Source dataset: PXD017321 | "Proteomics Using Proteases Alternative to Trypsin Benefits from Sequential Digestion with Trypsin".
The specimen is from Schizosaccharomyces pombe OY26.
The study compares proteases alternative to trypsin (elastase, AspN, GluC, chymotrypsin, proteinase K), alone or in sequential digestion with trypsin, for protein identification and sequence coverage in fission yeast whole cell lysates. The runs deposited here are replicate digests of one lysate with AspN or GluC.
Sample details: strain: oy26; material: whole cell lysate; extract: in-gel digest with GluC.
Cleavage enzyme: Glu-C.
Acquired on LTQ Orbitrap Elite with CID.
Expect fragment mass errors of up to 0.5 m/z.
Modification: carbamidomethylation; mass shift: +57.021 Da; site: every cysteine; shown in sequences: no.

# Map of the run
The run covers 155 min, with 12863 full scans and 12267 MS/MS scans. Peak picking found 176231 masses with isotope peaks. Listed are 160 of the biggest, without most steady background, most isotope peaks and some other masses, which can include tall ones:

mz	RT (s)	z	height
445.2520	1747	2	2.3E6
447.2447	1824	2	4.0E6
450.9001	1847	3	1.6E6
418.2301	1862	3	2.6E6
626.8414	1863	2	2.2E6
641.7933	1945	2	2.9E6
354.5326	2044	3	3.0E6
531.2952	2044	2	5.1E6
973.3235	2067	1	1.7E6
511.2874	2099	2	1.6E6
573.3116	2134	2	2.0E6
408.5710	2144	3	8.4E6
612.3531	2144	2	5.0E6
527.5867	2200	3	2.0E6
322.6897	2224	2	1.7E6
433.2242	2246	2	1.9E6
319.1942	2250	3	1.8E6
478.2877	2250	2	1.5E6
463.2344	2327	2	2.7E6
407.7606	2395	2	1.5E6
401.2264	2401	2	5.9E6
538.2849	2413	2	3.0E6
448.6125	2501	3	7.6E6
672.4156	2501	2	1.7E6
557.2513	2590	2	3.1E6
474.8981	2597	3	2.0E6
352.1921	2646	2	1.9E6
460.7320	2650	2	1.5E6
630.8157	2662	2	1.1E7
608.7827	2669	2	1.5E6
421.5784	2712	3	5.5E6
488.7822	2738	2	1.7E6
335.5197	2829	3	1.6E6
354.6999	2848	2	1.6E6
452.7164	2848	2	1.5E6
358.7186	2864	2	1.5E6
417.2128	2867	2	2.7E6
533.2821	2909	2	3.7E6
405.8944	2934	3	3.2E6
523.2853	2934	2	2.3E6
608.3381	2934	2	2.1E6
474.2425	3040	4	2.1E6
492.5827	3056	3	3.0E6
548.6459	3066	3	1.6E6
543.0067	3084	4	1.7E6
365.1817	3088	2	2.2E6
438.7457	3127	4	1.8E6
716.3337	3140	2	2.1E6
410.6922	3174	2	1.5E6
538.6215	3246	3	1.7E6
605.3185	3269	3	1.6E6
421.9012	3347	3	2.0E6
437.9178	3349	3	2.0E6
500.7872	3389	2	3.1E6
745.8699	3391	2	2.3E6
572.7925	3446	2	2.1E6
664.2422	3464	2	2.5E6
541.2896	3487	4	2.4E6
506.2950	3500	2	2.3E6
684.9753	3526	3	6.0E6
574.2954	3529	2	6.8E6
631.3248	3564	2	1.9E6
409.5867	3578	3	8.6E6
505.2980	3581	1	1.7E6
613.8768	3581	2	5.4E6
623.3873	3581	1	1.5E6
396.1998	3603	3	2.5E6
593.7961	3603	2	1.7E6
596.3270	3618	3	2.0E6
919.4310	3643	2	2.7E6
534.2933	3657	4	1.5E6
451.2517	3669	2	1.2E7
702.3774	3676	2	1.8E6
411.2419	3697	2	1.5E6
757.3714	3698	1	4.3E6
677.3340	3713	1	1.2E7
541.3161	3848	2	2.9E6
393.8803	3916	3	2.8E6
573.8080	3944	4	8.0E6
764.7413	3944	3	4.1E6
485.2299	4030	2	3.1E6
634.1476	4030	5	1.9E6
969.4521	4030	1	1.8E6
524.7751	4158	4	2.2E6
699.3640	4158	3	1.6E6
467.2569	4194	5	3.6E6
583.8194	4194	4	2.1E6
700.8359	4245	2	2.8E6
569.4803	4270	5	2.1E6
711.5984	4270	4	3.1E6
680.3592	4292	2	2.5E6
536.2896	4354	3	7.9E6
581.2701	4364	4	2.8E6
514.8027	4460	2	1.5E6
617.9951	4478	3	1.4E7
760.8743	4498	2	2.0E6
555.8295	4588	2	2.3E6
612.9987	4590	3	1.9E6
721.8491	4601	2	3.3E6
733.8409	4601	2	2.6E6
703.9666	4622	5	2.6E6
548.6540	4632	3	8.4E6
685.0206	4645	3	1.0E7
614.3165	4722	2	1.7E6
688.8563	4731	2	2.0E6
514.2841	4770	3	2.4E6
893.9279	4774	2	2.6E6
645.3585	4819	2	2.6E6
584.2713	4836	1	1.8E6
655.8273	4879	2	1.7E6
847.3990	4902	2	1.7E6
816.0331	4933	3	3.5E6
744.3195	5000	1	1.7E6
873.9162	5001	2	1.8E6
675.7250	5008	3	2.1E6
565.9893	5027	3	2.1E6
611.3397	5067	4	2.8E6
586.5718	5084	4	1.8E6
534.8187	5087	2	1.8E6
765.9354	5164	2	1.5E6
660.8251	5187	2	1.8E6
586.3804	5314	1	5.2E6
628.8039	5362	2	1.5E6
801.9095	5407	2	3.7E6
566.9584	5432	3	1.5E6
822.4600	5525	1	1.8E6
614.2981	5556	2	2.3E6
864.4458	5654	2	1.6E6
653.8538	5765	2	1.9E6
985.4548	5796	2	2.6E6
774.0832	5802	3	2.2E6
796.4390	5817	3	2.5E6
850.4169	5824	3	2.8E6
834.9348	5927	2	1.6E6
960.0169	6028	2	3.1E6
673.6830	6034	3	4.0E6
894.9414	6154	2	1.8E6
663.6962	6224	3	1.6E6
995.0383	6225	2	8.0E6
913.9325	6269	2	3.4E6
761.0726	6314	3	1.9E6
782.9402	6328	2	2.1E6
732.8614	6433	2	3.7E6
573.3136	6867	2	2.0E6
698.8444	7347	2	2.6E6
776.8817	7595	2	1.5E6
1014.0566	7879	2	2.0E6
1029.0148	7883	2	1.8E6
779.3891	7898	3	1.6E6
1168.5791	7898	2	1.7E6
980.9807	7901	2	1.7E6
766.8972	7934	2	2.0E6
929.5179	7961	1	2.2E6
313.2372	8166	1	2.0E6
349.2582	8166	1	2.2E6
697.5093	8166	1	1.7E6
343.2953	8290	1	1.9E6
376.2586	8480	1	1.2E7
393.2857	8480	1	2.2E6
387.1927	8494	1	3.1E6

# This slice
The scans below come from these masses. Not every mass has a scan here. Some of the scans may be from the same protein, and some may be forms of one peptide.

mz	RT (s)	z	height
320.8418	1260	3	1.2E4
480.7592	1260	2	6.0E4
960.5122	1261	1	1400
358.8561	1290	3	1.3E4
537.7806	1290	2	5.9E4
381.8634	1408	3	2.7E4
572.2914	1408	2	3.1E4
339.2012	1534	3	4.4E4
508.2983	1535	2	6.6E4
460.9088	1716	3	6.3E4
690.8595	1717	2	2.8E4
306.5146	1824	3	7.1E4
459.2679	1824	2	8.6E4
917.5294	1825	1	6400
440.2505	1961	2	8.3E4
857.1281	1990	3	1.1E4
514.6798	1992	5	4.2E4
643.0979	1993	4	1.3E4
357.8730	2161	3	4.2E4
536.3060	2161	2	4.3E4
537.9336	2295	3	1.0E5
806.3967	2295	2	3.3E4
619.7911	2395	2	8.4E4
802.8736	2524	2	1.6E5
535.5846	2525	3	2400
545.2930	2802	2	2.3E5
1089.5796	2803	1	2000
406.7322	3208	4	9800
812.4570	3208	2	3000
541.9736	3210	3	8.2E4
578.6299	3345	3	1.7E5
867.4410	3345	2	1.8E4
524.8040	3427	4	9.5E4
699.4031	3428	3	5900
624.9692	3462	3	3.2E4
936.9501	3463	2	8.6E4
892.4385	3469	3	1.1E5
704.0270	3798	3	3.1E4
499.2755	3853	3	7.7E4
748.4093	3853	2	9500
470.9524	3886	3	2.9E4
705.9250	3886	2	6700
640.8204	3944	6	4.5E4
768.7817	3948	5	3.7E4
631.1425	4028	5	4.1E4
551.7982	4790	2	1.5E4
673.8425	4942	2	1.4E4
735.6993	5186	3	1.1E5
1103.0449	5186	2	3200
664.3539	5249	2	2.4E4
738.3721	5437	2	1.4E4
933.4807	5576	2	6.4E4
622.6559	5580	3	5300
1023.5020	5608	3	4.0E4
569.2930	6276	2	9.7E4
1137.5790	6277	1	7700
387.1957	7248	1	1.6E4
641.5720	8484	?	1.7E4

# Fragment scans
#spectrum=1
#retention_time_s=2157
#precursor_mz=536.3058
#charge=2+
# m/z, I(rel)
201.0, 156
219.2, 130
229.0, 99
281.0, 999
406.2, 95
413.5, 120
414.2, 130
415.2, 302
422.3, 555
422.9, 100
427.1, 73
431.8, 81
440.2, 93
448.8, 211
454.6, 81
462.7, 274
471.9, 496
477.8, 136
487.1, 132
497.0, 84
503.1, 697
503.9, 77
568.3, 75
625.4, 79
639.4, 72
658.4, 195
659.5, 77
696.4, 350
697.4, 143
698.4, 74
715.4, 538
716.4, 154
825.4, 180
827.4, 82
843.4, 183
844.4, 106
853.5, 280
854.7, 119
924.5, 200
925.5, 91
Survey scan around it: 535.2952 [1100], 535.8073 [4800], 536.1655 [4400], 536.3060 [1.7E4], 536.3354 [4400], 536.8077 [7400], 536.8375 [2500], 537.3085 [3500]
Interpretation: VEKGPKTIAE (confidence 0.99)
From: Eukaryotic translation initiation factor 4 gamma (tif471, Q10475)
Identified fragments: y5 2+ = 281.0; y8 2+ = 422.3; y7 = 715.4; y4-H2O = 415.2; b8 = 853.5; b9 2+ = 462.7; b9 = 924.5; y6 = 658.4; y8 = 843.4; y2-H2O or a2 = 201.0; y7 isotope = 716.4; y9-H2O 2+ = 477.8; y2 = 219.2; b4 = 414.2; y8 isotope = 844.4; b2 = 229.0; b9 isotope = 925.5; y6 isotope = 659.5; b6 = 639.4

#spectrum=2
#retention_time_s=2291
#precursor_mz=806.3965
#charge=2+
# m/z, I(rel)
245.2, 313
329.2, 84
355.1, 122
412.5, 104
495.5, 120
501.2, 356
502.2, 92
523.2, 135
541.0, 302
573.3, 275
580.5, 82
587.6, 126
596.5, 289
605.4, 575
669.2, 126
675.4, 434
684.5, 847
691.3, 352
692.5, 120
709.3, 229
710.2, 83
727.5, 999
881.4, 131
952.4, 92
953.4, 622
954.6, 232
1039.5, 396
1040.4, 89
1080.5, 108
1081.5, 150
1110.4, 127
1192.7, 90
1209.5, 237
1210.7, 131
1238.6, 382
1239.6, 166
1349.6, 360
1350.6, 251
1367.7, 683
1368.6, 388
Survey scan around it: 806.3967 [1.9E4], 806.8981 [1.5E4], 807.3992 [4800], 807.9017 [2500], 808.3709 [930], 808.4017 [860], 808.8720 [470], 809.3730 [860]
Interpretation: SAPSSTKPAPDAKEPE (confidence 0.90)
From: Probable dihydrolipoyllysine-residue succinyltransferase component of 2-oxoglutarate dehydrogenase complex, mitochondrial (kgd2, O94681)
Identified fragments: y14 2+ = 727.5; b14 2+ = 684.5; b14 = 1367.7; y9 = 953.4; b11 = 1039.5; b14 isotope = 1368.6; b13 = 1238.6; b14-H2O = 1349.6; y2 = 245.2; y5 = 573.3; y9 isotope = 954.6; b13 isotope = 1239.6; y10 = 1081.5; b12 = 1110.4; y4 = 502.2; b11 isotope = 1040.4

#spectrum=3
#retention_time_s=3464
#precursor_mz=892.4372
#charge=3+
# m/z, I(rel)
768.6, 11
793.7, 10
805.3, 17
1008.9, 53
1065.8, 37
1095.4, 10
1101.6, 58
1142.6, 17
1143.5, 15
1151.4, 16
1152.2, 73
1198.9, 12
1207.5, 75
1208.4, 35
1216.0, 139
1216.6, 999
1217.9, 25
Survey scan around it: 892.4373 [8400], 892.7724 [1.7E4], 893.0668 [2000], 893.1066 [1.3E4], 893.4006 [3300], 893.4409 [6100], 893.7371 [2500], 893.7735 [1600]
Interpretation: IKSSAPLASSEANVDTSKQTNATEPE (confidence 0.90)
From: Eukaryotic translation initiation factor 4 gamma (tif471, Q10475)
Identified fragments: b24 2+ = 1216.0; b20 2+ = 1008.9; b21 2+ = 1065.8

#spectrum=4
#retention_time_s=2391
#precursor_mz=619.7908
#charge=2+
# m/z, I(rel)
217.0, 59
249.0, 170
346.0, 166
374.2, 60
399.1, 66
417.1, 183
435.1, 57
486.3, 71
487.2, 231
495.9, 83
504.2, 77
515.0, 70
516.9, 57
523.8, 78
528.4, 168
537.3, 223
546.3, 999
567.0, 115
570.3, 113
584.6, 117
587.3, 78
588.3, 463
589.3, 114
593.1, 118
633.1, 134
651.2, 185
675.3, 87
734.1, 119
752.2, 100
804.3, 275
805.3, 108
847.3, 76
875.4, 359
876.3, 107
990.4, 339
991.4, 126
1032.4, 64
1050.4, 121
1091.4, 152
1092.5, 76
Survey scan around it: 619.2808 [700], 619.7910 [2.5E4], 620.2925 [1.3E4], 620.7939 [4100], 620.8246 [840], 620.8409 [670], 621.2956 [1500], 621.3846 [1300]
Interpretation: STGKITSEADTE (confidence 0.99)
From: Eukaryotic translation initiation factor 4 gamma (tif471, Q10475)
Identified fragments: b11 2+ = 546.3; b6 = 588.3; b9 = 875.4; b10 = 990.4; b8 = 804.3; b5 = 487.2; y6 = 651.2; y4-H2O = 417.1; y2 = 249.0; y3-H2O or a4 = 346.0; b11 = 1091.4; y6-H2O = 633.1; b10 isotope = 991.4; y10 = 1050.4; y7-H2O = 734.1; b6 isotope = 589.3; b6-H2O = 570.3; b8 isotope = 805.3; b9 isotope = 876.3; y7 = 752.2; b7 = 675.3; b10 2+ = 495.9; b11 isotope = 1092.5; y8-H2O = 847.3; y10-H2O = 1032.4; b4 = 374.2; y4 = 435.1; y10-H2O 2+ = 516.9

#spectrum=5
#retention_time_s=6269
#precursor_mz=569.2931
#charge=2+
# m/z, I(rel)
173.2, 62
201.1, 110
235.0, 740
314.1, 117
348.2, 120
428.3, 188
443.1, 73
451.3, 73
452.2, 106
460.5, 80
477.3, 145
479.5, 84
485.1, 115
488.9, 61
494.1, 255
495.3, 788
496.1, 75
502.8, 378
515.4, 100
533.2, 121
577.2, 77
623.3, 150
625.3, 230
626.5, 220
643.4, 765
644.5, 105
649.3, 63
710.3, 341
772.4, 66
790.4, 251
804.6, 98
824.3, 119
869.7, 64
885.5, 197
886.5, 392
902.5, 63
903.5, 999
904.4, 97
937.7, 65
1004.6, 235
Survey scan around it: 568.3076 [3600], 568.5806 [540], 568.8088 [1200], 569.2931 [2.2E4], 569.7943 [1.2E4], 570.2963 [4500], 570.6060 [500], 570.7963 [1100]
Interpretation: SLLNSQFITD (confidence 0.99)
From: Eukaryotic translation initiation factor 4 gamma (tif471, Q10475)
Identified fragments: b8 = 903.5; y4 = 495.3; b6 = 643.4; y2 = 235.0; b8-NH3 = 886.5; y6 = 710.3; b7 = 790.4; b9 = 1004.6; b6-H2O = 625.3; b8-H2O = 885.5; b4 = 428.3; y5 = 623.3; y4-H2O = 477.3; y3 = 348.2; y7 = 824.3; b3 = 314.1; b2 = 201.1; b6 isotope = 644.5; b5 = 515.4; b8 isotope = 904.4; y4 isotope = 496.1; b7-H2O = 772.4; y8 = 937.7; a2 = 173.2

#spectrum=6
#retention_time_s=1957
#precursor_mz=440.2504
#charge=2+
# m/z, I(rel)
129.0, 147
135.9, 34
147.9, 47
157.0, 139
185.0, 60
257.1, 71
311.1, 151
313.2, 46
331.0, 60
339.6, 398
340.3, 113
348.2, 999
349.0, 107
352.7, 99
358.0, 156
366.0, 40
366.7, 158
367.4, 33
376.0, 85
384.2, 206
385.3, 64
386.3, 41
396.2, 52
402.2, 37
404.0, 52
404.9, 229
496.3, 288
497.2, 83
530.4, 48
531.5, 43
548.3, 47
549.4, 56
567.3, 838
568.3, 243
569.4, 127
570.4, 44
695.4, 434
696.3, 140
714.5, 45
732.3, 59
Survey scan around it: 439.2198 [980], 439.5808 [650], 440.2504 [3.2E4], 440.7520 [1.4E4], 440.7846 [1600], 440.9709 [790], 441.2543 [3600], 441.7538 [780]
Interpretation: ALKAGKYE (confidence 0.99)
From: Eukaryotic translation initiation factor 4 gamma (tif471, Q10475)
Identified fragments: y6 2+ = 348.2; y5 = 567.3; y6 = 695.4; y4 = 496.3; y5 isotope = 568.3; y7 2+ = 404.9; b4 = 384.2; b7 2+ = 366.7; y2 = 311.1; y6 isotope = 696.3; a2 = 157.0; b6 = 569.4; y4 isotope = 497.2; b4 isotope = 385.3; b2 = 185.0; b7 = 732.3; y5-H2O = 549.4; y1 = 147.9; b3 = 313.2; b7-H2O = 714.5; b6 isotope = 570.4; immonium Y = 135.9

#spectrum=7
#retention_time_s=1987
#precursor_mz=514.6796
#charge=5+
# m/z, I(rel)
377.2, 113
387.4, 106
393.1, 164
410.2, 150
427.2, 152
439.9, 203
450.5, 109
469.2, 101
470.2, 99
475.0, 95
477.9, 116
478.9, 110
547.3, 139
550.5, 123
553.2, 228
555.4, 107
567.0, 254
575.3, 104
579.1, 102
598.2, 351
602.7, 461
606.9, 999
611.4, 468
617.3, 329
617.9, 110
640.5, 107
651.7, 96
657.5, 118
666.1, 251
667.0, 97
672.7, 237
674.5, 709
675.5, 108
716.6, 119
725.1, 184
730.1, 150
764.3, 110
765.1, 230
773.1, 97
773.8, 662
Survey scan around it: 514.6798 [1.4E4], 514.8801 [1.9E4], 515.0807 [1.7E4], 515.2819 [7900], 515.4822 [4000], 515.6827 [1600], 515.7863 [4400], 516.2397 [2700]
Interpretation: KQAVKPSGVEPTNTSRANAQKKTE (confidence 0.90)
From: Eukaryotic translation initiation factor 4 gamma (tif471, Q10475)
Identified fragments: y12 2+ = 674.5; y14 2+ = 773.8; y11 2+ = 617.3; y13 2+ = 725.1; b4 = 427.2; y3 = 377.2; b5 = 555.4

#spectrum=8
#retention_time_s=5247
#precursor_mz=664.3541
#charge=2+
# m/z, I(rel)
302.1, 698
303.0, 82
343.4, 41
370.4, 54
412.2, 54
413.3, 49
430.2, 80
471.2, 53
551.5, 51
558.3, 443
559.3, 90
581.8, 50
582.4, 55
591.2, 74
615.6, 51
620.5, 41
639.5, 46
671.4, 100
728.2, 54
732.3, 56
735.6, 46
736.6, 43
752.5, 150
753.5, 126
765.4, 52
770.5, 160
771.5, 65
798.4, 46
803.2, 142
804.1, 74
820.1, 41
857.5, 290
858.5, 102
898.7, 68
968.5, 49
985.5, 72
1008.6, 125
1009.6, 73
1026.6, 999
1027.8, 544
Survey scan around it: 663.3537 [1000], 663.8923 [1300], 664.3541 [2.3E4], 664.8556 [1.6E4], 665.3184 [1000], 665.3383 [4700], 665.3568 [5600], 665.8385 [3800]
Interpretation: GTLAQWLKQPGE (confidence 0.99)
From: Probable dihydrolipoyllysine-residue succinyltransferase component of 2-oxoglutarate dehydrogenase complex, mitochondrial (kgd2, O94681)
Identified fragments: b9 = 1026.6; y3 = 302.1; b9 isotope = 1027.8; y5 = 558.3; y7 = 857.5; b7 = 770.5; b7-H2O = 752.5; b9-H2O = 1008.6; y7 isotope = 858.5; y6 = 671.4; y5 isotope = 559.3; y4 = 430.2; y8 = 985.5; b7 isotope = 771.5; y4-H2O = 412.2; b5 = 471.2; y8-NH3 = 968.5; b4 = 343.4

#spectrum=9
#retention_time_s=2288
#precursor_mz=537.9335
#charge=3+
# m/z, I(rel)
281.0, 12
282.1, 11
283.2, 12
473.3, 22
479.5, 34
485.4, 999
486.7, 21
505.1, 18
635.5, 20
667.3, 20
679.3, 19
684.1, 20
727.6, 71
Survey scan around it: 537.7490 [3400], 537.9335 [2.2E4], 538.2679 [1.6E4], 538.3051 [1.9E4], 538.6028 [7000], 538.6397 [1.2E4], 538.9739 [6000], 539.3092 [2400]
Interpretation: SAPSSTKPAPDAKEPE (confidence 0.90)
From: Probable dihydrolipoyllysine-residue succinyltransferase component of 2-oxoglutarate dehydrogenase complex, mitochondrial (kgd2, O94681)
Identified fragments: y14 3+ = 485.4; y14 2+ = 727.6; y12 2+ = 635.5

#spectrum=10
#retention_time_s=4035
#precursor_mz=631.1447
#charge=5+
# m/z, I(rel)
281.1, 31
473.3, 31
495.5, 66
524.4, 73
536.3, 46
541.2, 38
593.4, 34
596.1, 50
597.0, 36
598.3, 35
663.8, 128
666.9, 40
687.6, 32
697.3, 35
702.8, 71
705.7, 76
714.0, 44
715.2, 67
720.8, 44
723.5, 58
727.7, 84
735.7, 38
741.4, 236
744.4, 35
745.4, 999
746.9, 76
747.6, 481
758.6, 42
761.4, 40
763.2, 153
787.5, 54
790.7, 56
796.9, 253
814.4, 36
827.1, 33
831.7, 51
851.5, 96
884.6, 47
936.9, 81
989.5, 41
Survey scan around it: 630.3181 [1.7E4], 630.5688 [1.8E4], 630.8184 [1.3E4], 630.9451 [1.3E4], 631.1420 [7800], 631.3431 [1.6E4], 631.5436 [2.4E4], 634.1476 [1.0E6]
Interpretation: none found

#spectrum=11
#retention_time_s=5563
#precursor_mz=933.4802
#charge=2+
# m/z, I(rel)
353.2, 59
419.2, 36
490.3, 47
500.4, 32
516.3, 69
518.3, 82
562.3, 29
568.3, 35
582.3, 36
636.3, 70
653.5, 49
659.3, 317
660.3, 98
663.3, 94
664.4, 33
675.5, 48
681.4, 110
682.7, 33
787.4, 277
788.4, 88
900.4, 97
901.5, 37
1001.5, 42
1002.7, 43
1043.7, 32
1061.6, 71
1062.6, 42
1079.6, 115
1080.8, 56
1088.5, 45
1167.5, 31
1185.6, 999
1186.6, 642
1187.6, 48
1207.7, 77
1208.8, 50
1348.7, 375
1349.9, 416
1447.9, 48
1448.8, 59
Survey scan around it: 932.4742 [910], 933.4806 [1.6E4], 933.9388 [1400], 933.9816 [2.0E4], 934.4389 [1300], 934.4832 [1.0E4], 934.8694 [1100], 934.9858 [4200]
Interpretation: FSALVYPSTIKPPSTEE (confidence 0.99)
From: Eukaryotic translation initiation factor 4 gamma (tif471, Q10475)
Identified fragments: y11 = 1185.6; y11 isotope = 1186.6; y12 = 1348.7; y6 = 659.3; y7 = 787.4; b10 = 1079.6; b6 = 681.4; y6 isotope = 660.3; y8 = 900.4; b6-H2O = 663.3; y7 isotope = 788.4; b5 = 518.3; b11 = 1207.7; b10-H2O = 1061.6; b11 isotope = 1208.8; y13 = 1447.9; a5 = 490.3; y10 = 1088.5; b10-H2O isotope = 1062.6; y9 = 1001.5; y8 isotope = 901.5; b4 = 419.2; b6-H2O isotope = 664.4; b5-H2O = 500.4; y11-H2O = 1167.5; y5 = 562.3

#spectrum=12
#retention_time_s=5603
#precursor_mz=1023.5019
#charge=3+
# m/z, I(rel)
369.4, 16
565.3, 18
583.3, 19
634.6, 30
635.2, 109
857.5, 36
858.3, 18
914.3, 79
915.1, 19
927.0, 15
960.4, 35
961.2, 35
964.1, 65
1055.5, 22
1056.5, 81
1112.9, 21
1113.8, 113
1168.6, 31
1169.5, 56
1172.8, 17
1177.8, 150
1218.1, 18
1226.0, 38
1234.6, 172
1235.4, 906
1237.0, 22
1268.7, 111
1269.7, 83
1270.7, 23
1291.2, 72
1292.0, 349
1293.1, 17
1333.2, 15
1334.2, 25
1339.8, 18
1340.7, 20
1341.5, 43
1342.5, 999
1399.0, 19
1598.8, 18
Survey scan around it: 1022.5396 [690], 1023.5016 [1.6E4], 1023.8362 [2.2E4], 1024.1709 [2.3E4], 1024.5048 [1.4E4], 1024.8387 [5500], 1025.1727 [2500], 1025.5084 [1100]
Interpretation: GDTITIDQDIAVIDTSAAPPEGGSAGPKKDE (confidence 0.90)
From: Probable dihydrolipoyllysine-residue succinyltransferase component of 2-oxoglutarate dehydrogenase complex, mitochondrial (kgd2, O94681)
Identified fragments: y25 2+ = 1234.6; y13 = 1268.7; y13 2+ = 635.2; y13 isotope = 1269.7; y11-H2O = 1056.5; y19 2+ = 914.3; y26 2+ = 1291.2; y18 2+ = 857.5; y23 2+ = 1112.9; y17 = 1598.8

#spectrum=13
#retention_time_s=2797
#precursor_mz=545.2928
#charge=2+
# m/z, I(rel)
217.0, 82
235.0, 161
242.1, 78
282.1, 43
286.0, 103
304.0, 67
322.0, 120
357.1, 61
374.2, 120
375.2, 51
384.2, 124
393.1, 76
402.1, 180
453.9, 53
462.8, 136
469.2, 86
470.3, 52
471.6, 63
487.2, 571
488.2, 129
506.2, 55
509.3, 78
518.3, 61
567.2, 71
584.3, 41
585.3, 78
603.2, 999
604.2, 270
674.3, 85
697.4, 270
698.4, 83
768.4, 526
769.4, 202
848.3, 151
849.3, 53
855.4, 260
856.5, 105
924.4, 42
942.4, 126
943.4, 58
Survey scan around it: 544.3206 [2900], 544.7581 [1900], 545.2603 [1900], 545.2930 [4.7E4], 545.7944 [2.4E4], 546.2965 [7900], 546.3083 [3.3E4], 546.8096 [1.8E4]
Interpretation: IKSSAPLASSE (confidence 0.99)
From: Eukaryotic translation initiation factor 4 gamma (tif471, Q10475)
Identified fragments: y6 = 603.2; b5 = 487.2; b8 = 768.4; b7 = 697.4; y6 isotope = 604.2; b9 = 855.4; b8 isotope = 769.4; y2 = 235.0; y9 = 848.3; b10 = 942.4; y3 = 322.0; b9 isotope = 856.5; b5-H2O = 469.2; y7 = 674.3; b7 isotope = 698.4; y2-H2O = 217.0; b2 = 242.1; y6-H2O = 585.3; y4 = 393.1; b6-NH3 = 567.2; y3-H2O = 304.0; b10 isotope = 943.4; y5 = 506.2; y9 isotope = 849.3; b10-H2O = 924.4; b6 = 584.3

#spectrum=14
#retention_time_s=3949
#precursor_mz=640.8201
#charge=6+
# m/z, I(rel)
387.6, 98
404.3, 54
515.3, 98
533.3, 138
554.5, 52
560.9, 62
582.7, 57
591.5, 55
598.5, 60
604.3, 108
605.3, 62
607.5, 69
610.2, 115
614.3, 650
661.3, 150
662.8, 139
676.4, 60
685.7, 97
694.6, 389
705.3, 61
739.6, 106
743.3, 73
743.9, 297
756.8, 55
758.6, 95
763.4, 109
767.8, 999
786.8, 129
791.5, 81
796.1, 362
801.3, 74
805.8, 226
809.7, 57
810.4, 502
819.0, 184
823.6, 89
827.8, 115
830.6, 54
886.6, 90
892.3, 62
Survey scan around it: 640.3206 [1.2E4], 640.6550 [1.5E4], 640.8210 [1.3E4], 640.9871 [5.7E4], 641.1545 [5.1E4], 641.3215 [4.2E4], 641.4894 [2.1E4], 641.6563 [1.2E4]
Interpretation: VKTADADAAKDLSTPQDSSKPIEEKPMPDLGAEQKE (confidence 0.90)
From: Probable dihydrolipoyllysine-residue succinyltransferase component of 2-oxoglutarate dehydrogenase complex, mitochondrial (kgd2, O94681)
Identified fragments: b14 2+ = 694.6; y6 = 661.3; y4 = 533.3; y5 = 604.3; b5 = 515.3; y3 = 404.3

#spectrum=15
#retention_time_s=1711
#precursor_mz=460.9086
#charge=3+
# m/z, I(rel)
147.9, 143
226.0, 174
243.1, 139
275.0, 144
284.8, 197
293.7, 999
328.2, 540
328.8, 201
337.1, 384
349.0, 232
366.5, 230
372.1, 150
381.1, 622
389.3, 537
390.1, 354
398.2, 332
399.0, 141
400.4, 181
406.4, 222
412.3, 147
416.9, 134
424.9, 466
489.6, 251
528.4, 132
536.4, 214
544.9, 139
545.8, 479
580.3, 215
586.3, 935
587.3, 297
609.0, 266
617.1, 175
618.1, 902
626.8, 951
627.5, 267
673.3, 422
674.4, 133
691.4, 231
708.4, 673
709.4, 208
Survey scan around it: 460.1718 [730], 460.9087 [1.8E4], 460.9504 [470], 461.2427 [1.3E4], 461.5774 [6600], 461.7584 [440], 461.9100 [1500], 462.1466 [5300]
Interpretation: KYNSSKSPVNKE (confidence 0.99)
From: Eukaryotic translation initiation factor 4 gamma (tif471, Q10475)
Identified fragments: y5 2+ = 293.7; y11 2+ = 626.8; y5 = 586.3; b6 = 708.4; b7-H2O 2+ or b3-NH3 = 389.3; y10 2+ = 545.8; y6 = 673.3; y6 2+ = 337.1; b7 2+ = 398.2; y5 isotope = 587.3; b6-NH3 = 691.4; b5 = 580.3; y10-H2O 2+ = 536.4; b6 isotope = 709.4; y1 = 147.9; y6 isotope = 674.4

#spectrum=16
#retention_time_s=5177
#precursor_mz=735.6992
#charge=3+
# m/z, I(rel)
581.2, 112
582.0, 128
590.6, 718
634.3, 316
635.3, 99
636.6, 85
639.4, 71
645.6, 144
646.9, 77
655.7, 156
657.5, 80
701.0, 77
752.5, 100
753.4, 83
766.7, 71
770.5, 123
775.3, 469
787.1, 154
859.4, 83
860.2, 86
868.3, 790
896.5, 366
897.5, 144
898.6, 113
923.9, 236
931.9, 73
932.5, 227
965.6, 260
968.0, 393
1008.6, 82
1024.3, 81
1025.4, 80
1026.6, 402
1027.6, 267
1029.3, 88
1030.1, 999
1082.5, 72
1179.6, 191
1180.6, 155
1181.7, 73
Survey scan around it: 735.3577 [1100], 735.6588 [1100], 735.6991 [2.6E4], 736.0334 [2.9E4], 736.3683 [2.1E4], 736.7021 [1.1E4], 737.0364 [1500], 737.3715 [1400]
Relative to scan 8, the neutral mass is about 877.38 Da heavier. Shared peaks include scan 8's b7 and b9. Moved by the same mass: that scan's y3 to 1179.6 (y10 here).
Interpretation: GTLAQWLKQPGEYVNKDEE (confidence 0.99)
From: Probable dihydrolipoyllysine-residue succinyltransferase component of 2-oxoglutarate dehydrogenase complex, mitochondrial (kgd2, O94681)
Identified fragments: y14 2+ = 868.3; y10 2+ = 590.6; y13 2+ = 775.3; b9 = 1026.6; y7 = 896.5; y5 = 634.3; b9 isotope = 1027.6; y10 = 1179.6; b12 2+ = 655.7; y10 isotope = 1180.6; y7 isotope = 897.5; b7 = 770.5; b7-H2O = 752.5; y5 isotope = 635.3; b9-H2O = 1008.6; y17 2+ = 1024.3; b6 = 657.5; y15 2+ = 931.9; y9 = 1082.5; b6-H2O = 639.4

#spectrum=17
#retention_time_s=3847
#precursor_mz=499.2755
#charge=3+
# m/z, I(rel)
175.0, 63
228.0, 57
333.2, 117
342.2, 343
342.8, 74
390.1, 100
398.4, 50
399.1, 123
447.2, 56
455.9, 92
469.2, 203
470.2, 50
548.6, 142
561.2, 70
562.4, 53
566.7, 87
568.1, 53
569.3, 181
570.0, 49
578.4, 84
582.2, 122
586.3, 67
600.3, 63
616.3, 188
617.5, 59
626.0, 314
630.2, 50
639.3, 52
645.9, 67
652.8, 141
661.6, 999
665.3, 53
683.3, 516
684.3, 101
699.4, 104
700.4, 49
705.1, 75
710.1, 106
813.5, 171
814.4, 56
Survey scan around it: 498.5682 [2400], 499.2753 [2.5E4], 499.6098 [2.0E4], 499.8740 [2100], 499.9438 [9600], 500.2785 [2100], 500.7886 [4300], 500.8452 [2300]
Interpretation: SSALKIVNPVTHTE (confidence 0.99)
From: Eukaryotic translation initiation factor 4 gamma (tif471, Q10475)
Identified fragments: y12 2+ = 661.6; y6 = 683.3; y6 2+ = 342.2; y11 2+ = 626.0; y4-H2O or b5-H2O = 469.2; y10 2+ = 569.3; b8 = 813.5; y7 2+ = 399.1; b7 = 699.4; y6 isotope = 684.3; b9 2+ = 455.9; y13 2+ = 705.1; y5 = 586.3; b6 = 600.3; b2 = 175.0; b3-H2O = 228.0; b8 isotope = 814.4; y6-H2O = 665.3; b7 isotope = 700.4

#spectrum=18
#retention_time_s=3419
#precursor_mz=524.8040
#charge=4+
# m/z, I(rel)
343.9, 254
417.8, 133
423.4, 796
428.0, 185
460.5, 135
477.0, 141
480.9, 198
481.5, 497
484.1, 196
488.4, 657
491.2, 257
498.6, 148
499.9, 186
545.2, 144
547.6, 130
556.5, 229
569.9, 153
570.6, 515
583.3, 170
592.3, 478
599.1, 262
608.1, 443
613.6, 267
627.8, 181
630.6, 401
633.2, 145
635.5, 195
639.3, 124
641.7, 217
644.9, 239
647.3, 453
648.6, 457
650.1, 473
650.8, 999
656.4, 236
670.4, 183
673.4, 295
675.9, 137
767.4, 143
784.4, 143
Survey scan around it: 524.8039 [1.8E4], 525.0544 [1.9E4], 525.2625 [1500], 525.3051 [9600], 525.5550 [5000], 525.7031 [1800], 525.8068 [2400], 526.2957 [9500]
Interpretation: ASQRKDAIKLAIQQRIQE (confidence 0.99)
From: Eukaryotic translation initiation factor 4 gamma (tif471, Q10475)
Identified fragments: b11 2+ = 592.3; b12 2+ = 648.6; y5 = 673.4; b6 2+ = 343.9; b10 2+ = 556.5; b9 2+ = 499.9; y11 2+ = 670.4; y4 = 545.2; y6-NH3 = 784.4

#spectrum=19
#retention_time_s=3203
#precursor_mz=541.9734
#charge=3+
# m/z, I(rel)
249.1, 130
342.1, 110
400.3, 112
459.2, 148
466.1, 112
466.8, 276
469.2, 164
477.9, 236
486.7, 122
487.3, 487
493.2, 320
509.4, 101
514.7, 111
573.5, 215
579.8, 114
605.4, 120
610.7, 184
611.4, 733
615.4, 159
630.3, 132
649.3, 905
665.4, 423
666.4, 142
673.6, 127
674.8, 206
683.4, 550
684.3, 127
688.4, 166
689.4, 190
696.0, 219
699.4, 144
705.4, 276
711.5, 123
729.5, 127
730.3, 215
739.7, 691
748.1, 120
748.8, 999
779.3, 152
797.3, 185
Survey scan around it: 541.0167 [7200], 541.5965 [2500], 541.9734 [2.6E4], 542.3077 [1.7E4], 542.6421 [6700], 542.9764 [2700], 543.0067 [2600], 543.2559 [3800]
Interpretation: KSSALKIVNPVTHTE (confidence 0.90)
From: Eukaryotic translation initiation factor 4 gamma (tif471, Q10475)
Identified fragments: y14 2+ = 748.8; y6 = 683.4; b5 or y4 = 487.3; b14 3+ = 493.2; b13 2+ = 688.4; y4-H2O or b5-H2O = 469.2; b6 = 615.4; y2 = 249.1; y6 isotope = 684.3

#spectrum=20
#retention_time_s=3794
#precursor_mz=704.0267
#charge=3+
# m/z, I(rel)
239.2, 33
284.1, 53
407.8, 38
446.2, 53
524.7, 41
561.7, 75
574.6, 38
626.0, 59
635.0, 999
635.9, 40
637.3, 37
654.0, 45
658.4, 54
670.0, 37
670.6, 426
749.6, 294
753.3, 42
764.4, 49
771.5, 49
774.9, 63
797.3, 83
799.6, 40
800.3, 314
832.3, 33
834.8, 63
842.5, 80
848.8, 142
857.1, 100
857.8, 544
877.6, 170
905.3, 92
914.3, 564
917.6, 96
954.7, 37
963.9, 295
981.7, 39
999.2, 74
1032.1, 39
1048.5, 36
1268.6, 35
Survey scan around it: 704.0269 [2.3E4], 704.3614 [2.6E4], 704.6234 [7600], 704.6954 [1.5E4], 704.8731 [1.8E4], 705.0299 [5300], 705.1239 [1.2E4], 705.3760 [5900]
Relative to scan 12, this peptide measures about 958.43 Da lighter. The peaks in common include scan 12's y13, y13 2+, y18 2+ and y19 2+.
Interpretation: IAVIDTSAAPPEGGSAGPKKDE (confidence 0.90)
From: Probable dihydrolipoyllysine-residue succinyltransferase component of 2-oxoglutarate dehydrogenase complex, mitochondrial (kgd2, O94681)
Identified fragments: y13 2+ = 635.0; y19 2+ = 914.3; y18 2+ = 857.8; y14 2+ = 670.6; y17 2+ = 800.3; y20 2+ = 963.9; y16 2+ = 749.6; y18-H2O 2+ or y18-NH3 2+ = 848.8; y19-H2O 2+ or y19-NH3 2+ = 905.3; b9 = 842.5; y21 2+ = 999.2; y13-H2O 2+ = 626.0; b3 = 284.1; b8 = 771.5; b8-H2O = 753.3; y13 = 1268.6

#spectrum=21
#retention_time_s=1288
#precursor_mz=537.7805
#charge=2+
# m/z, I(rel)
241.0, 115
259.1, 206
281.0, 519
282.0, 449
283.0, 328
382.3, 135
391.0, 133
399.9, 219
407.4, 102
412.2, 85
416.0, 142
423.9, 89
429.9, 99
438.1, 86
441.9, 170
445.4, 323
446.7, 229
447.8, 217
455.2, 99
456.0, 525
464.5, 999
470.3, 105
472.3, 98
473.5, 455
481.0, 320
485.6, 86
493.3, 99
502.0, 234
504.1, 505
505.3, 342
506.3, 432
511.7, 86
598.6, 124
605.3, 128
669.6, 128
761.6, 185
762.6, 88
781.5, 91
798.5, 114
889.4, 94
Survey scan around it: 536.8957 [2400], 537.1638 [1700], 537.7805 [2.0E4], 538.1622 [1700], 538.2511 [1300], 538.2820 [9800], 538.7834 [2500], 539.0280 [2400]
Interpretation: NAKRKAEEE (confidence 0.99)
From: Eukaryotic translation initiation factor 4 gamma (tif471, Q10475)
Identified fragments: b8 2+ = 464.5; y7 2+ = 445.4; y8 2+ = 481.0; y6 = 761.6; b6 = 669.6; y5 = 605.3; b5 = 598.6; b7 = 798.5; b4 = 470.3; y7 = 889.4; y6 isotope = 762.6

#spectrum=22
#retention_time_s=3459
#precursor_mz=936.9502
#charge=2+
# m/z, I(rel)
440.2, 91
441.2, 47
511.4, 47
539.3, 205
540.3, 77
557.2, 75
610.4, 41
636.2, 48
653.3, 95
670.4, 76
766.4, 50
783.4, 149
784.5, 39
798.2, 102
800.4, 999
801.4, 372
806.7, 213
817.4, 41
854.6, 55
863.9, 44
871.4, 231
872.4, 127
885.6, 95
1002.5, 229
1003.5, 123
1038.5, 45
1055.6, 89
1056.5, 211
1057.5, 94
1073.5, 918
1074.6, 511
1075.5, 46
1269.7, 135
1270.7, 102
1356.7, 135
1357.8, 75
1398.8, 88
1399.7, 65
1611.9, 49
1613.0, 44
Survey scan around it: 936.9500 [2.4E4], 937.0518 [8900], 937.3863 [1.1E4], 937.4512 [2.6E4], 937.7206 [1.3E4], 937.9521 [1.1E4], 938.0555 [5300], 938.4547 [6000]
Interpretation: TSSQIGKDNAAPVENVNE (confidence 0.90)
From: Eukaryotic translation initiation factor 4 gamma (tif471, Q10475)
Identified fragments: y7 = 800.4; b11 = 1073.5; b11 isotope = 1074.6; y7 isotope = 801.4; y8 = 871.4; b10 = 1002.5; b16 2+ = 806.7; y10 = 1056.5; y7-NH3 = 783.4; b13 = 1269.7; y13 = 1356.7; y8 isotope = 872.4; b10 isotope = 1003.5; b13 isotope = 1270.7; y10 isotope = 1057.5; b11-H2O = 1055.6; b14 = 1398.8; b6-NH3 = 557.2; y13 isotope = 1357.8; b14 isotope = 1399.7; b16 = 1611.9; y10-H2O = 1038.5; b16 isotope = 1613.0; b8 = 817.4; y7-NH3 isotope = 784.5

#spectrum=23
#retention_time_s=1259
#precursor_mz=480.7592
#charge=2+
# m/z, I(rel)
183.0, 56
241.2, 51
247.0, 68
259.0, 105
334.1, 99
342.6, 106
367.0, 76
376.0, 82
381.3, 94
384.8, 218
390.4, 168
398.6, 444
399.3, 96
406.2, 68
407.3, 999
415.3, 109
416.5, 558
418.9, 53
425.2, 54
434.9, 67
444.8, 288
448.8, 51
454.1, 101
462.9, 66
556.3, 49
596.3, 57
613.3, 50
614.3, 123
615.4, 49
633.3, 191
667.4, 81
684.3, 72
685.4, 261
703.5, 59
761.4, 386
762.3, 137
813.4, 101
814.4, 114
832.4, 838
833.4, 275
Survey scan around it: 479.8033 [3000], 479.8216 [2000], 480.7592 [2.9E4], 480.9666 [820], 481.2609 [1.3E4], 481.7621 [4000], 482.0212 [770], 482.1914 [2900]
Interpretation: KAKREAEE (confidence 0.98)
From: Eukaryotic translation initiation factor 4 gamma (tif471, Q10475)
Identified fragments: b7 2+ = 407.3; y7 = 832.4; y7 2+ = 416.5; y6 = 761.4; y7 isotope = 833.4; y5 = 633.3; y6 isotope = 762.3; y7-H2O = 814.4; y2-H2O = 259.0; b7 = 813.4; y6 2+ = 381.3; b6-NH3 = 667.4; b6 = 684.3; b5-NH3 = 596.3; b2-NH3 = 183.0; b5 = 613.3

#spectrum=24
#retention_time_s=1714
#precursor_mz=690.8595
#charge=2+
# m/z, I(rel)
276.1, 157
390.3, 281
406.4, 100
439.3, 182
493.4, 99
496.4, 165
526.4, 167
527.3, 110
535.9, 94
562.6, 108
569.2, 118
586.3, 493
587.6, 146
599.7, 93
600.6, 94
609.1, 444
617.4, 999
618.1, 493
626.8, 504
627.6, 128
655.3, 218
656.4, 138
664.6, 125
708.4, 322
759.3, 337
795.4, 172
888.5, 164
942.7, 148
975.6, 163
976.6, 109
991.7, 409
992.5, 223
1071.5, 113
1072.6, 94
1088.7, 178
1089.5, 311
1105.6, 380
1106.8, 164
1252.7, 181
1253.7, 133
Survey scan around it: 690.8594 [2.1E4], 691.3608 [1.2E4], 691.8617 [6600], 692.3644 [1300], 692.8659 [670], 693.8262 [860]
Same neutral mass as scan 15, at another charge and at about the same time. Recurring here: that scan's b6, y5 and y11 2+.
Interpretation: KYNSSKSPVNKE (confidence 0.99)
From: Eukaryotic translation initiation factor 4 gamma (tif471, Q10475)
Identified fragments: b11 2+ = 617.4; y11 2+ = 626.8; y5 = 586.3; b9 = 991.7; b10 = 1105.6; b6 = 708.4; y10 = 1089.5; y3 = 390.3; b9 isotope = 992.5; y6-H2O = 655.3; y11 = 1252.7; b7 = 795.4; b9 2+ = 496.4; b10 isotope = 1106.8; y8 = 888.5; y9 = 975.6; y2 = 276.1; y11 isotope = 1253.7; y5-NH3 = 569.2; y10-H2O = 1071.5; y9 isotope = 976.6; b4 = 493.4

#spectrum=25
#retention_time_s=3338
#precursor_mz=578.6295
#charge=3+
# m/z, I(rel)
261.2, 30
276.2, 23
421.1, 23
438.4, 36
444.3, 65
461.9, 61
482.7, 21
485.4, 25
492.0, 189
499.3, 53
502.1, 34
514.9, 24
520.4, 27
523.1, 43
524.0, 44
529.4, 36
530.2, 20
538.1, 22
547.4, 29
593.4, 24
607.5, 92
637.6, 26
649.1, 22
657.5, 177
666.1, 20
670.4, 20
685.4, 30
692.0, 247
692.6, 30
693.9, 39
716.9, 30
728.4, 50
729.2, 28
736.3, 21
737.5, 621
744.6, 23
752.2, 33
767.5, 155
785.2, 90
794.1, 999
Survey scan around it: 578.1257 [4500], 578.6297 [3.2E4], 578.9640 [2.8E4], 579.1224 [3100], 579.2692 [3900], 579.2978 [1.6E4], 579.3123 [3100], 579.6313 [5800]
Interpretation: SLSLKTNPKSEQCLE (confidence 0.99)
From: Eukaryotic translation initiation factor 4 gamma (tif471, Q10475)
Identified fragments: b14 2+ = 794.1; b13 2+ = 737.5; b13 3+ = 492.0; b12 2+ = 657.5; y13 2+ = 767.5; b14-H2O 2+ = 785.2; b5 = 529.4; y2 = 261.2; b9 2+ = 485.4; b11 2+ = 593.4; b7 = 744.6

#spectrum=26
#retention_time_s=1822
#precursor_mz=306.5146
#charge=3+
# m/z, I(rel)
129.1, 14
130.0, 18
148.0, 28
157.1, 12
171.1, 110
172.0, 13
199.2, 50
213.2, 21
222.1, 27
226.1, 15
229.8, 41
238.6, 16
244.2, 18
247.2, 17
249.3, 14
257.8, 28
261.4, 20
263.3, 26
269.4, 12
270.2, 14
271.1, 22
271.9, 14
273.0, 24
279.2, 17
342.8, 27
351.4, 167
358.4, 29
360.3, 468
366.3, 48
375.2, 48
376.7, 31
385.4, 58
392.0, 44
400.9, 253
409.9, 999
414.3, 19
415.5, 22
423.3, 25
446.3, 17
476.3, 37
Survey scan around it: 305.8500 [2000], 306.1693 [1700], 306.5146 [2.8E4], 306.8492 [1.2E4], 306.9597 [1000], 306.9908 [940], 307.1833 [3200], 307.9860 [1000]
Interpretation: VVDKTKVE (confidence 0.99)
From: Eukaryotic translation initiation factor 4 gamma (tif471, Q10475)
Identified fragments: y7 2+ = 409.9; y6 2+ = 360.3; y7-H2O 2+ = 400.9; y6-H2O 2+ = 351.4; a2 = 171.1; b2 = 199.2; y3 = 375.2; y4 = 476.3; y1 = 148.0

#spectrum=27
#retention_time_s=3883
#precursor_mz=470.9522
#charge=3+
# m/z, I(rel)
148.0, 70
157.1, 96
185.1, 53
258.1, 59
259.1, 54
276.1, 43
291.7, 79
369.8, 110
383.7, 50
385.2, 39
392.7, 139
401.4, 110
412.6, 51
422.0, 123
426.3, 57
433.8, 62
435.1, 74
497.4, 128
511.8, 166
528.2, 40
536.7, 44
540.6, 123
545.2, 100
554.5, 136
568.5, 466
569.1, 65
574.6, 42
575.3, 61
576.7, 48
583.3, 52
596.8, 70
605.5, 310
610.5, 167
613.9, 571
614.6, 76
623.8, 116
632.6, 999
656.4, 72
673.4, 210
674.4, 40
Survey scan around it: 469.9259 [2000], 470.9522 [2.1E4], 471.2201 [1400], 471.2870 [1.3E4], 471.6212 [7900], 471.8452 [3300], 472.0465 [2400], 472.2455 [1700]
Interpretation: AIKLAIQQRIQE (confidence 0.99)
From: Eukaryotic translation initiation factor 4 gamma (tif471, Q10475)
Identified fragments: b11 2+ = 632.6; y10 2+ = 613.9; b10 2+ = 568.5; y5 = 673.4; b6 = 610.5; b9 2+ = 511.8; y6-NH3 2+ or y6-H2O 2+ = 392.7; b5 = 497.4; b11 3+ = 422.0; b7 2+ = 369.8; y6 2+ = 401.4; y4 = 545.2; a2 or b3 2+ = 157.1; y5-NH3 = 656.4; b8 2+ = 433.8; y2-H2O = 258.1; b4 = 426.3; b2 = 185.1; y2 = 276.1; y5 isotope = 674.4

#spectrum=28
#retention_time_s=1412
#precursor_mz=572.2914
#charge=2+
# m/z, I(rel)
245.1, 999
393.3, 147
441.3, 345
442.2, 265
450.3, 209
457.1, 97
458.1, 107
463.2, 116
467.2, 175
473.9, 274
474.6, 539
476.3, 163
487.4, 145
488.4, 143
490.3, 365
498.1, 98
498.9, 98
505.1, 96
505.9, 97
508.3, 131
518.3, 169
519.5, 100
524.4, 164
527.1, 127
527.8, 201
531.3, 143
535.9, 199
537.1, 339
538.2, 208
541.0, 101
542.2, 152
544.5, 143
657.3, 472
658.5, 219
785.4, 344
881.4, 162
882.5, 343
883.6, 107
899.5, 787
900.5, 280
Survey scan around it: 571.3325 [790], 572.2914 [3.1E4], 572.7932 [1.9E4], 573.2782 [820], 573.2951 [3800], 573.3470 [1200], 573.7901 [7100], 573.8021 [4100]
Interpretation: GKREADKNPE (confidence 0.99)
From: Eukaryotic translation initiation factor 4 gamma (tif471, Q10475)
Identified fragments: y2 = 245.1; b8 = 899.5; b6 = 657.3; b7 = 785.4; b8 isotope = 900.5; b8-H2O = 881.4; b5 = 542.2

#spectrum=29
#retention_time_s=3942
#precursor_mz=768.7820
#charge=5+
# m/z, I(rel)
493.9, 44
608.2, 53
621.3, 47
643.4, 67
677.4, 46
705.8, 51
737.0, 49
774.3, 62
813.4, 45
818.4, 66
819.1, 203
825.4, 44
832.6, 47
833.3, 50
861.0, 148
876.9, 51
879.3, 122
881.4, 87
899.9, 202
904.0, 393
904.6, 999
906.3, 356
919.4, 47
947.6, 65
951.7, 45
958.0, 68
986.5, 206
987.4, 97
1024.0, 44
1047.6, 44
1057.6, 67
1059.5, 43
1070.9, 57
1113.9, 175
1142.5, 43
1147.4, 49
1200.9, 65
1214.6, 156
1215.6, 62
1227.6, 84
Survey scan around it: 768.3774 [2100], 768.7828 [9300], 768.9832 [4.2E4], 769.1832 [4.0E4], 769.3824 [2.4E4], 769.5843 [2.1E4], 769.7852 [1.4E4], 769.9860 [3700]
Interpretation: VKTADADAAKDLSTPQDSSKPIEEKPMPDLGAEQKE (confidence 0.90)
From: Probable dihydrolipoyllysine-residue succinyltransferase component of 2-oxoglutarate dehydrogenase complex, mitochondrial (kgd2, O94681)
Identified fragments: y16 2+ = 906.3; y9 = 986.5; y11 = 1214.6; y9 isotope = 987.4; y24 3+ = 881.4; y11 isotope = 1215.6; y7 = 774.3; y9 2+ = 493.9; b9-H2O = 825.4

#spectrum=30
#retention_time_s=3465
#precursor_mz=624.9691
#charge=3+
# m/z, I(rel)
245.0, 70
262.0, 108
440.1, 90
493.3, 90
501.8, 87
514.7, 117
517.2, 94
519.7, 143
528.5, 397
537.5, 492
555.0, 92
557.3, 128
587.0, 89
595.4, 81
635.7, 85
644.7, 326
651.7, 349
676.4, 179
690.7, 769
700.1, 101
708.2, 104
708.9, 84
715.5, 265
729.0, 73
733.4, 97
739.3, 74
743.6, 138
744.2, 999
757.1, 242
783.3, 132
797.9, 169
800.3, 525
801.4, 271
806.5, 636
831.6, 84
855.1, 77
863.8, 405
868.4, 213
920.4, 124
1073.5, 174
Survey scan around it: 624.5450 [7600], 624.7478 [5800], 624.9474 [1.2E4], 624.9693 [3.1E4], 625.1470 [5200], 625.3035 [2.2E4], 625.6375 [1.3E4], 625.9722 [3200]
Same neutral mass as scan 22, at another charge and at about the same time. Shared peaks include that scan's b11, b16 2+ and y7.
Interpretation: TSSQIGKDNAAPVENVNE (confidence 0.90)
From: Eukaryotic translation initiation factor 4 gamma (tif471, Q10475)
Identified fragments: b14-H2O 2+ = 690.7; b16 2+ = 806.5; y7 = 800.3; b11 2+ = 537.5; b17 2+ = 863.8; b11-H2O 2+ = 528.5; y7 isotope = 801.4; b15 2+ = 757.1; b11 = 1073.5; y7-NH3 = 783.3; b6-NH3 = 557.3; y2 = 262.0; b14 2+ = 700.1; b5 = 517.2; b10 2+ = 501.8; b13 2+ = 635.7; y2-NH3 = 245.0

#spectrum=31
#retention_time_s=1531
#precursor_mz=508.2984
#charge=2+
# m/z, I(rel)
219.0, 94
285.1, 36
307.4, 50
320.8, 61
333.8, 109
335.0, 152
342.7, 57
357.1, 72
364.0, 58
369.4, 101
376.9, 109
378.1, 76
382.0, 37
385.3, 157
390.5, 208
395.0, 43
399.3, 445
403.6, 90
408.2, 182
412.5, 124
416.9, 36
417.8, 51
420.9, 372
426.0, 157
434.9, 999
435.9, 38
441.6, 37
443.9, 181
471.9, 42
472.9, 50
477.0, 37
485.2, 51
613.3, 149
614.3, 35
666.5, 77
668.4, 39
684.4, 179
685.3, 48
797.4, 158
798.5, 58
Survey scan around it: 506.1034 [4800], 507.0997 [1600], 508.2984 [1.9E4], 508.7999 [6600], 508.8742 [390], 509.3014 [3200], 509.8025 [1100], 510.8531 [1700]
Interpretation: AERKKALAE (confidence 0.99)
From: Eukaryotic translation initiation factor 4 gamma (tif471, Q10475)
Identified fragments: b8 2+ = 434.9; b7 2+ or y7-H2O 2+ = 399.3; y7 2+ = 408.2; b6 = 684.4; b7 = 797.4; b5 = 613.3; y2 = 219.0; b3 = 357.1; b4 = 485.2; y8 2+ = 472.9; b6 isotope = 685.3; b5 isotope = 614.3

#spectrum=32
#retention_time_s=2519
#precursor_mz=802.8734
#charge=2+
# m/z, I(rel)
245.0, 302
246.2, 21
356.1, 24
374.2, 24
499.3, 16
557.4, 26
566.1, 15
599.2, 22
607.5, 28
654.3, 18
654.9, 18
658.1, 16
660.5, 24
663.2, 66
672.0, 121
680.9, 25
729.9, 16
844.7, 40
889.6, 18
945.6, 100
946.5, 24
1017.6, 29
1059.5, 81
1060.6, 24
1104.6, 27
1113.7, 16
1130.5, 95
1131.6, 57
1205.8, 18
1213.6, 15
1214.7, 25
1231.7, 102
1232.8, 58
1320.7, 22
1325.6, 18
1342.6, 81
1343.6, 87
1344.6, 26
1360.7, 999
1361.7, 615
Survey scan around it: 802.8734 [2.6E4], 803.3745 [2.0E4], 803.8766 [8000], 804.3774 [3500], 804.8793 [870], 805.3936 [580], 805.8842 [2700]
Interpretation: ANVDTSKQTNATEPE (confidence 0.99)
From: Eukaryotic translation initiation factor 4 gamma (tif471, Q10475)
Identified fragments: b13 = 1360.7; b13 isotope = 1361.7; y2 = 245.0; b13-H2O 2+ = 672.0; b12 = 1231.7; b9 = 945.6; b11 = 1130.5; b13-NH3 = 1343.6; b10 = 1059.5; b13-H2O = 1342.6; b12 isotope = 1232.8; b11 isotope = 1131.6; b8 = 844.7; y9 = 1017.6; y10 = 1104.6; b13-NH3 isotope = 1344.6; b13 2+ = 680.9; b12-NH3 = 1214.7; b9 isotope = 946.5; y3-H2O = 356.1; b10 isotope = 1060.6; y3 = 374.2; y6 = 660.5; y12 = 1320.7; b12-H2O = 1213.6

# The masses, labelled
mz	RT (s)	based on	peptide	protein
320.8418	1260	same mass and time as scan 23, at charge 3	KAKREAEE	tif471
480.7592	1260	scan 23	KAKREAEE	tif471
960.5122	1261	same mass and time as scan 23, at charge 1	KAKREAEE	tif471
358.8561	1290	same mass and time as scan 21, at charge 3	NAKRKAEEE	tif471
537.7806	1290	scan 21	NAKRKAEEE	tif471
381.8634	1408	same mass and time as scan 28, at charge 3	GKREADKNPE	tif471
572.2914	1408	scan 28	GKREADKNPE	tif471
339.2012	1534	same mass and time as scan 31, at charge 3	AERKKALAE	tif471
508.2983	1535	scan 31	AERKKALAE	tif471
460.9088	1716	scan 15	KYNSSKSPVNKE	tif471
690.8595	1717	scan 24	KYNSSKSPVNKE	tif471
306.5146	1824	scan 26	VVDKTKVE	tif471
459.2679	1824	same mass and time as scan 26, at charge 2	VVDKTKVE	tif471
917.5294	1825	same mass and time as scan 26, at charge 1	VVDKTKVE	tif471
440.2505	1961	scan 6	ALKAGKYE	tif471
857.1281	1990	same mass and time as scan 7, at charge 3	KQAVKPSGVEPTNTSRANAQKKTE	tif471
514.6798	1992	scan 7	KQAVKPSGVEPTNTSRANAQKKTE	tif471
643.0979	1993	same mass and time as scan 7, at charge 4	KQAVKPSGVEPTNTSRANAQKKTE	tif471
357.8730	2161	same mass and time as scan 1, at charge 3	VEKGPKTIAE	tif471
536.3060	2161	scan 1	VEKGPKTIAE	tif471
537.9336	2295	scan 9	SAPSSTKPAPDAKEPE	kgd2
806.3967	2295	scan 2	SAPSSTKPAPDAKEPE	kgd2
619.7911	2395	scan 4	STGKITSEADTE	tif471
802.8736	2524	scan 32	ANVDTSKQTNATEPE	tif471
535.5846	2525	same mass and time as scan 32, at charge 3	ANVDTSKQTNATEPE	tif471
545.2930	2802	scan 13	IKSSAPLASSE	tif471
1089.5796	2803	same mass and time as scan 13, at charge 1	IKSSAPLASSE	tif471
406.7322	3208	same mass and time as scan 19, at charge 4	KSSALKIVNPVTHTE	tif471
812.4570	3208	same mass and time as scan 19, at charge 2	KSSALKIVNPVTHTE	tif471
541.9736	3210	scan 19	KSSALKIVNPVTHTE	tif471
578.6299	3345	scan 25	SLSLKTNPKSEQCLE	tif471
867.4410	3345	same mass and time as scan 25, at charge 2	SLSLKTNPKSEQCLE	tif471
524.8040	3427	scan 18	ASQRKDAIKLAIQQRIQE	tif471
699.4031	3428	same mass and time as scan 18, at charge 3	ASQRKDAIKLAIQQRIQE	tif471
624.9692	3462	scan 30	TSSQIGKDNAAPVENVNE	tif471
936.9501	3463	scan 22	TSSQIGKDNAAPVENVNE	tif471
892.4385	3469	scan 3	IKSSAPLASSEANVDTSKQTNATEPE	tif471
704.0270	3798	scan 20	IAVIDTSAAPPEGGSAGPKKDE	kgd2
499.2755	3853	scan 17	SSALKIVNPVTHTE	tif471
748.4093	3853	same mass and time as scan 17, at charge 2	SSALKIVNPVTHTE	tif471
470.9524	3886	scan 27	AIKLAIQQRIQE	tif471
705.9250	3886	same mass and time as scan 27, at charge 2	AIKLAIQQRIQE	tif471
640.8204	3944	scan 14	VKTADADAAKDLSTPQDSSKPIEEKPMPDLGAEQKE	kgd2
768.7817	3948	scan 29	VKTADADAAKDLSTPQDSSKPIEEKPMPDLGAEQKE	kgd2
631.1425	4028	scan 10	unlabelled	-
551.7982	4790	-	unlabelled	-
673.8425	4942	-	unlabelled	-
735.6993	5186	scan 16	GTLAQWLKQPGEYVNKDEE	kgd2
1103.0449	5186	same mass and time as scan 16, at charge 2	GTLAQWLKQPGEYVNKDEE	kgd2
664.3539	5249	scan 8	GTLAQWLKQPGE	kgd2
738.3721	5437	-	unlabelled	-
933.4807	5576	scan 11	FSALVYPSTIKPPSTEE	tif471
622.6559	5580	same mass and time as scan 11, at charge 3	FSALVYPSTIKPPSTEE	tif471
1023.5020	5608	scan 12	GDTITIDQDIAVIDTSAAPPEGGSAGPKKDE	kgd2
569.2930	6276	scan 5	SLLNSQFITD	tif471
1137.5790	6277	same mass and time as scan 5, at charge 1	SLLNSQFITD	tif471
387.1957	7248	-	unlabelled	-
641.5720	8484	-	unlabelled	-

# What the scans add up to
- Scans 1, 3, 4, 5, 6, 7, 11, 13, 15, 17, 18, 19, 21, 22, 23, 24, 25, 26, 27, 28, 30, 31 and 32: 21 peptides of Eukaryotic translation initiation factor 4 gamma (tif471, Q10475). These scans cover residues 41-88, 132-149, 473-487, 522-539, 576-583, 696-748, 780-829, 1252-1261 and 1266-1274 of its 1403 residues.
- Scans 2, 8, 9, 12, 14, 16, 20 and 29: 6 peptides of Probable dihydrolipoyllysine-residue succinyltransferase component of 2-oxoglutarate dehydrogenase complex, mitochondrial (kgd2, O94681). These scans cover residues 57-75 and 104-186 of its 452 residues.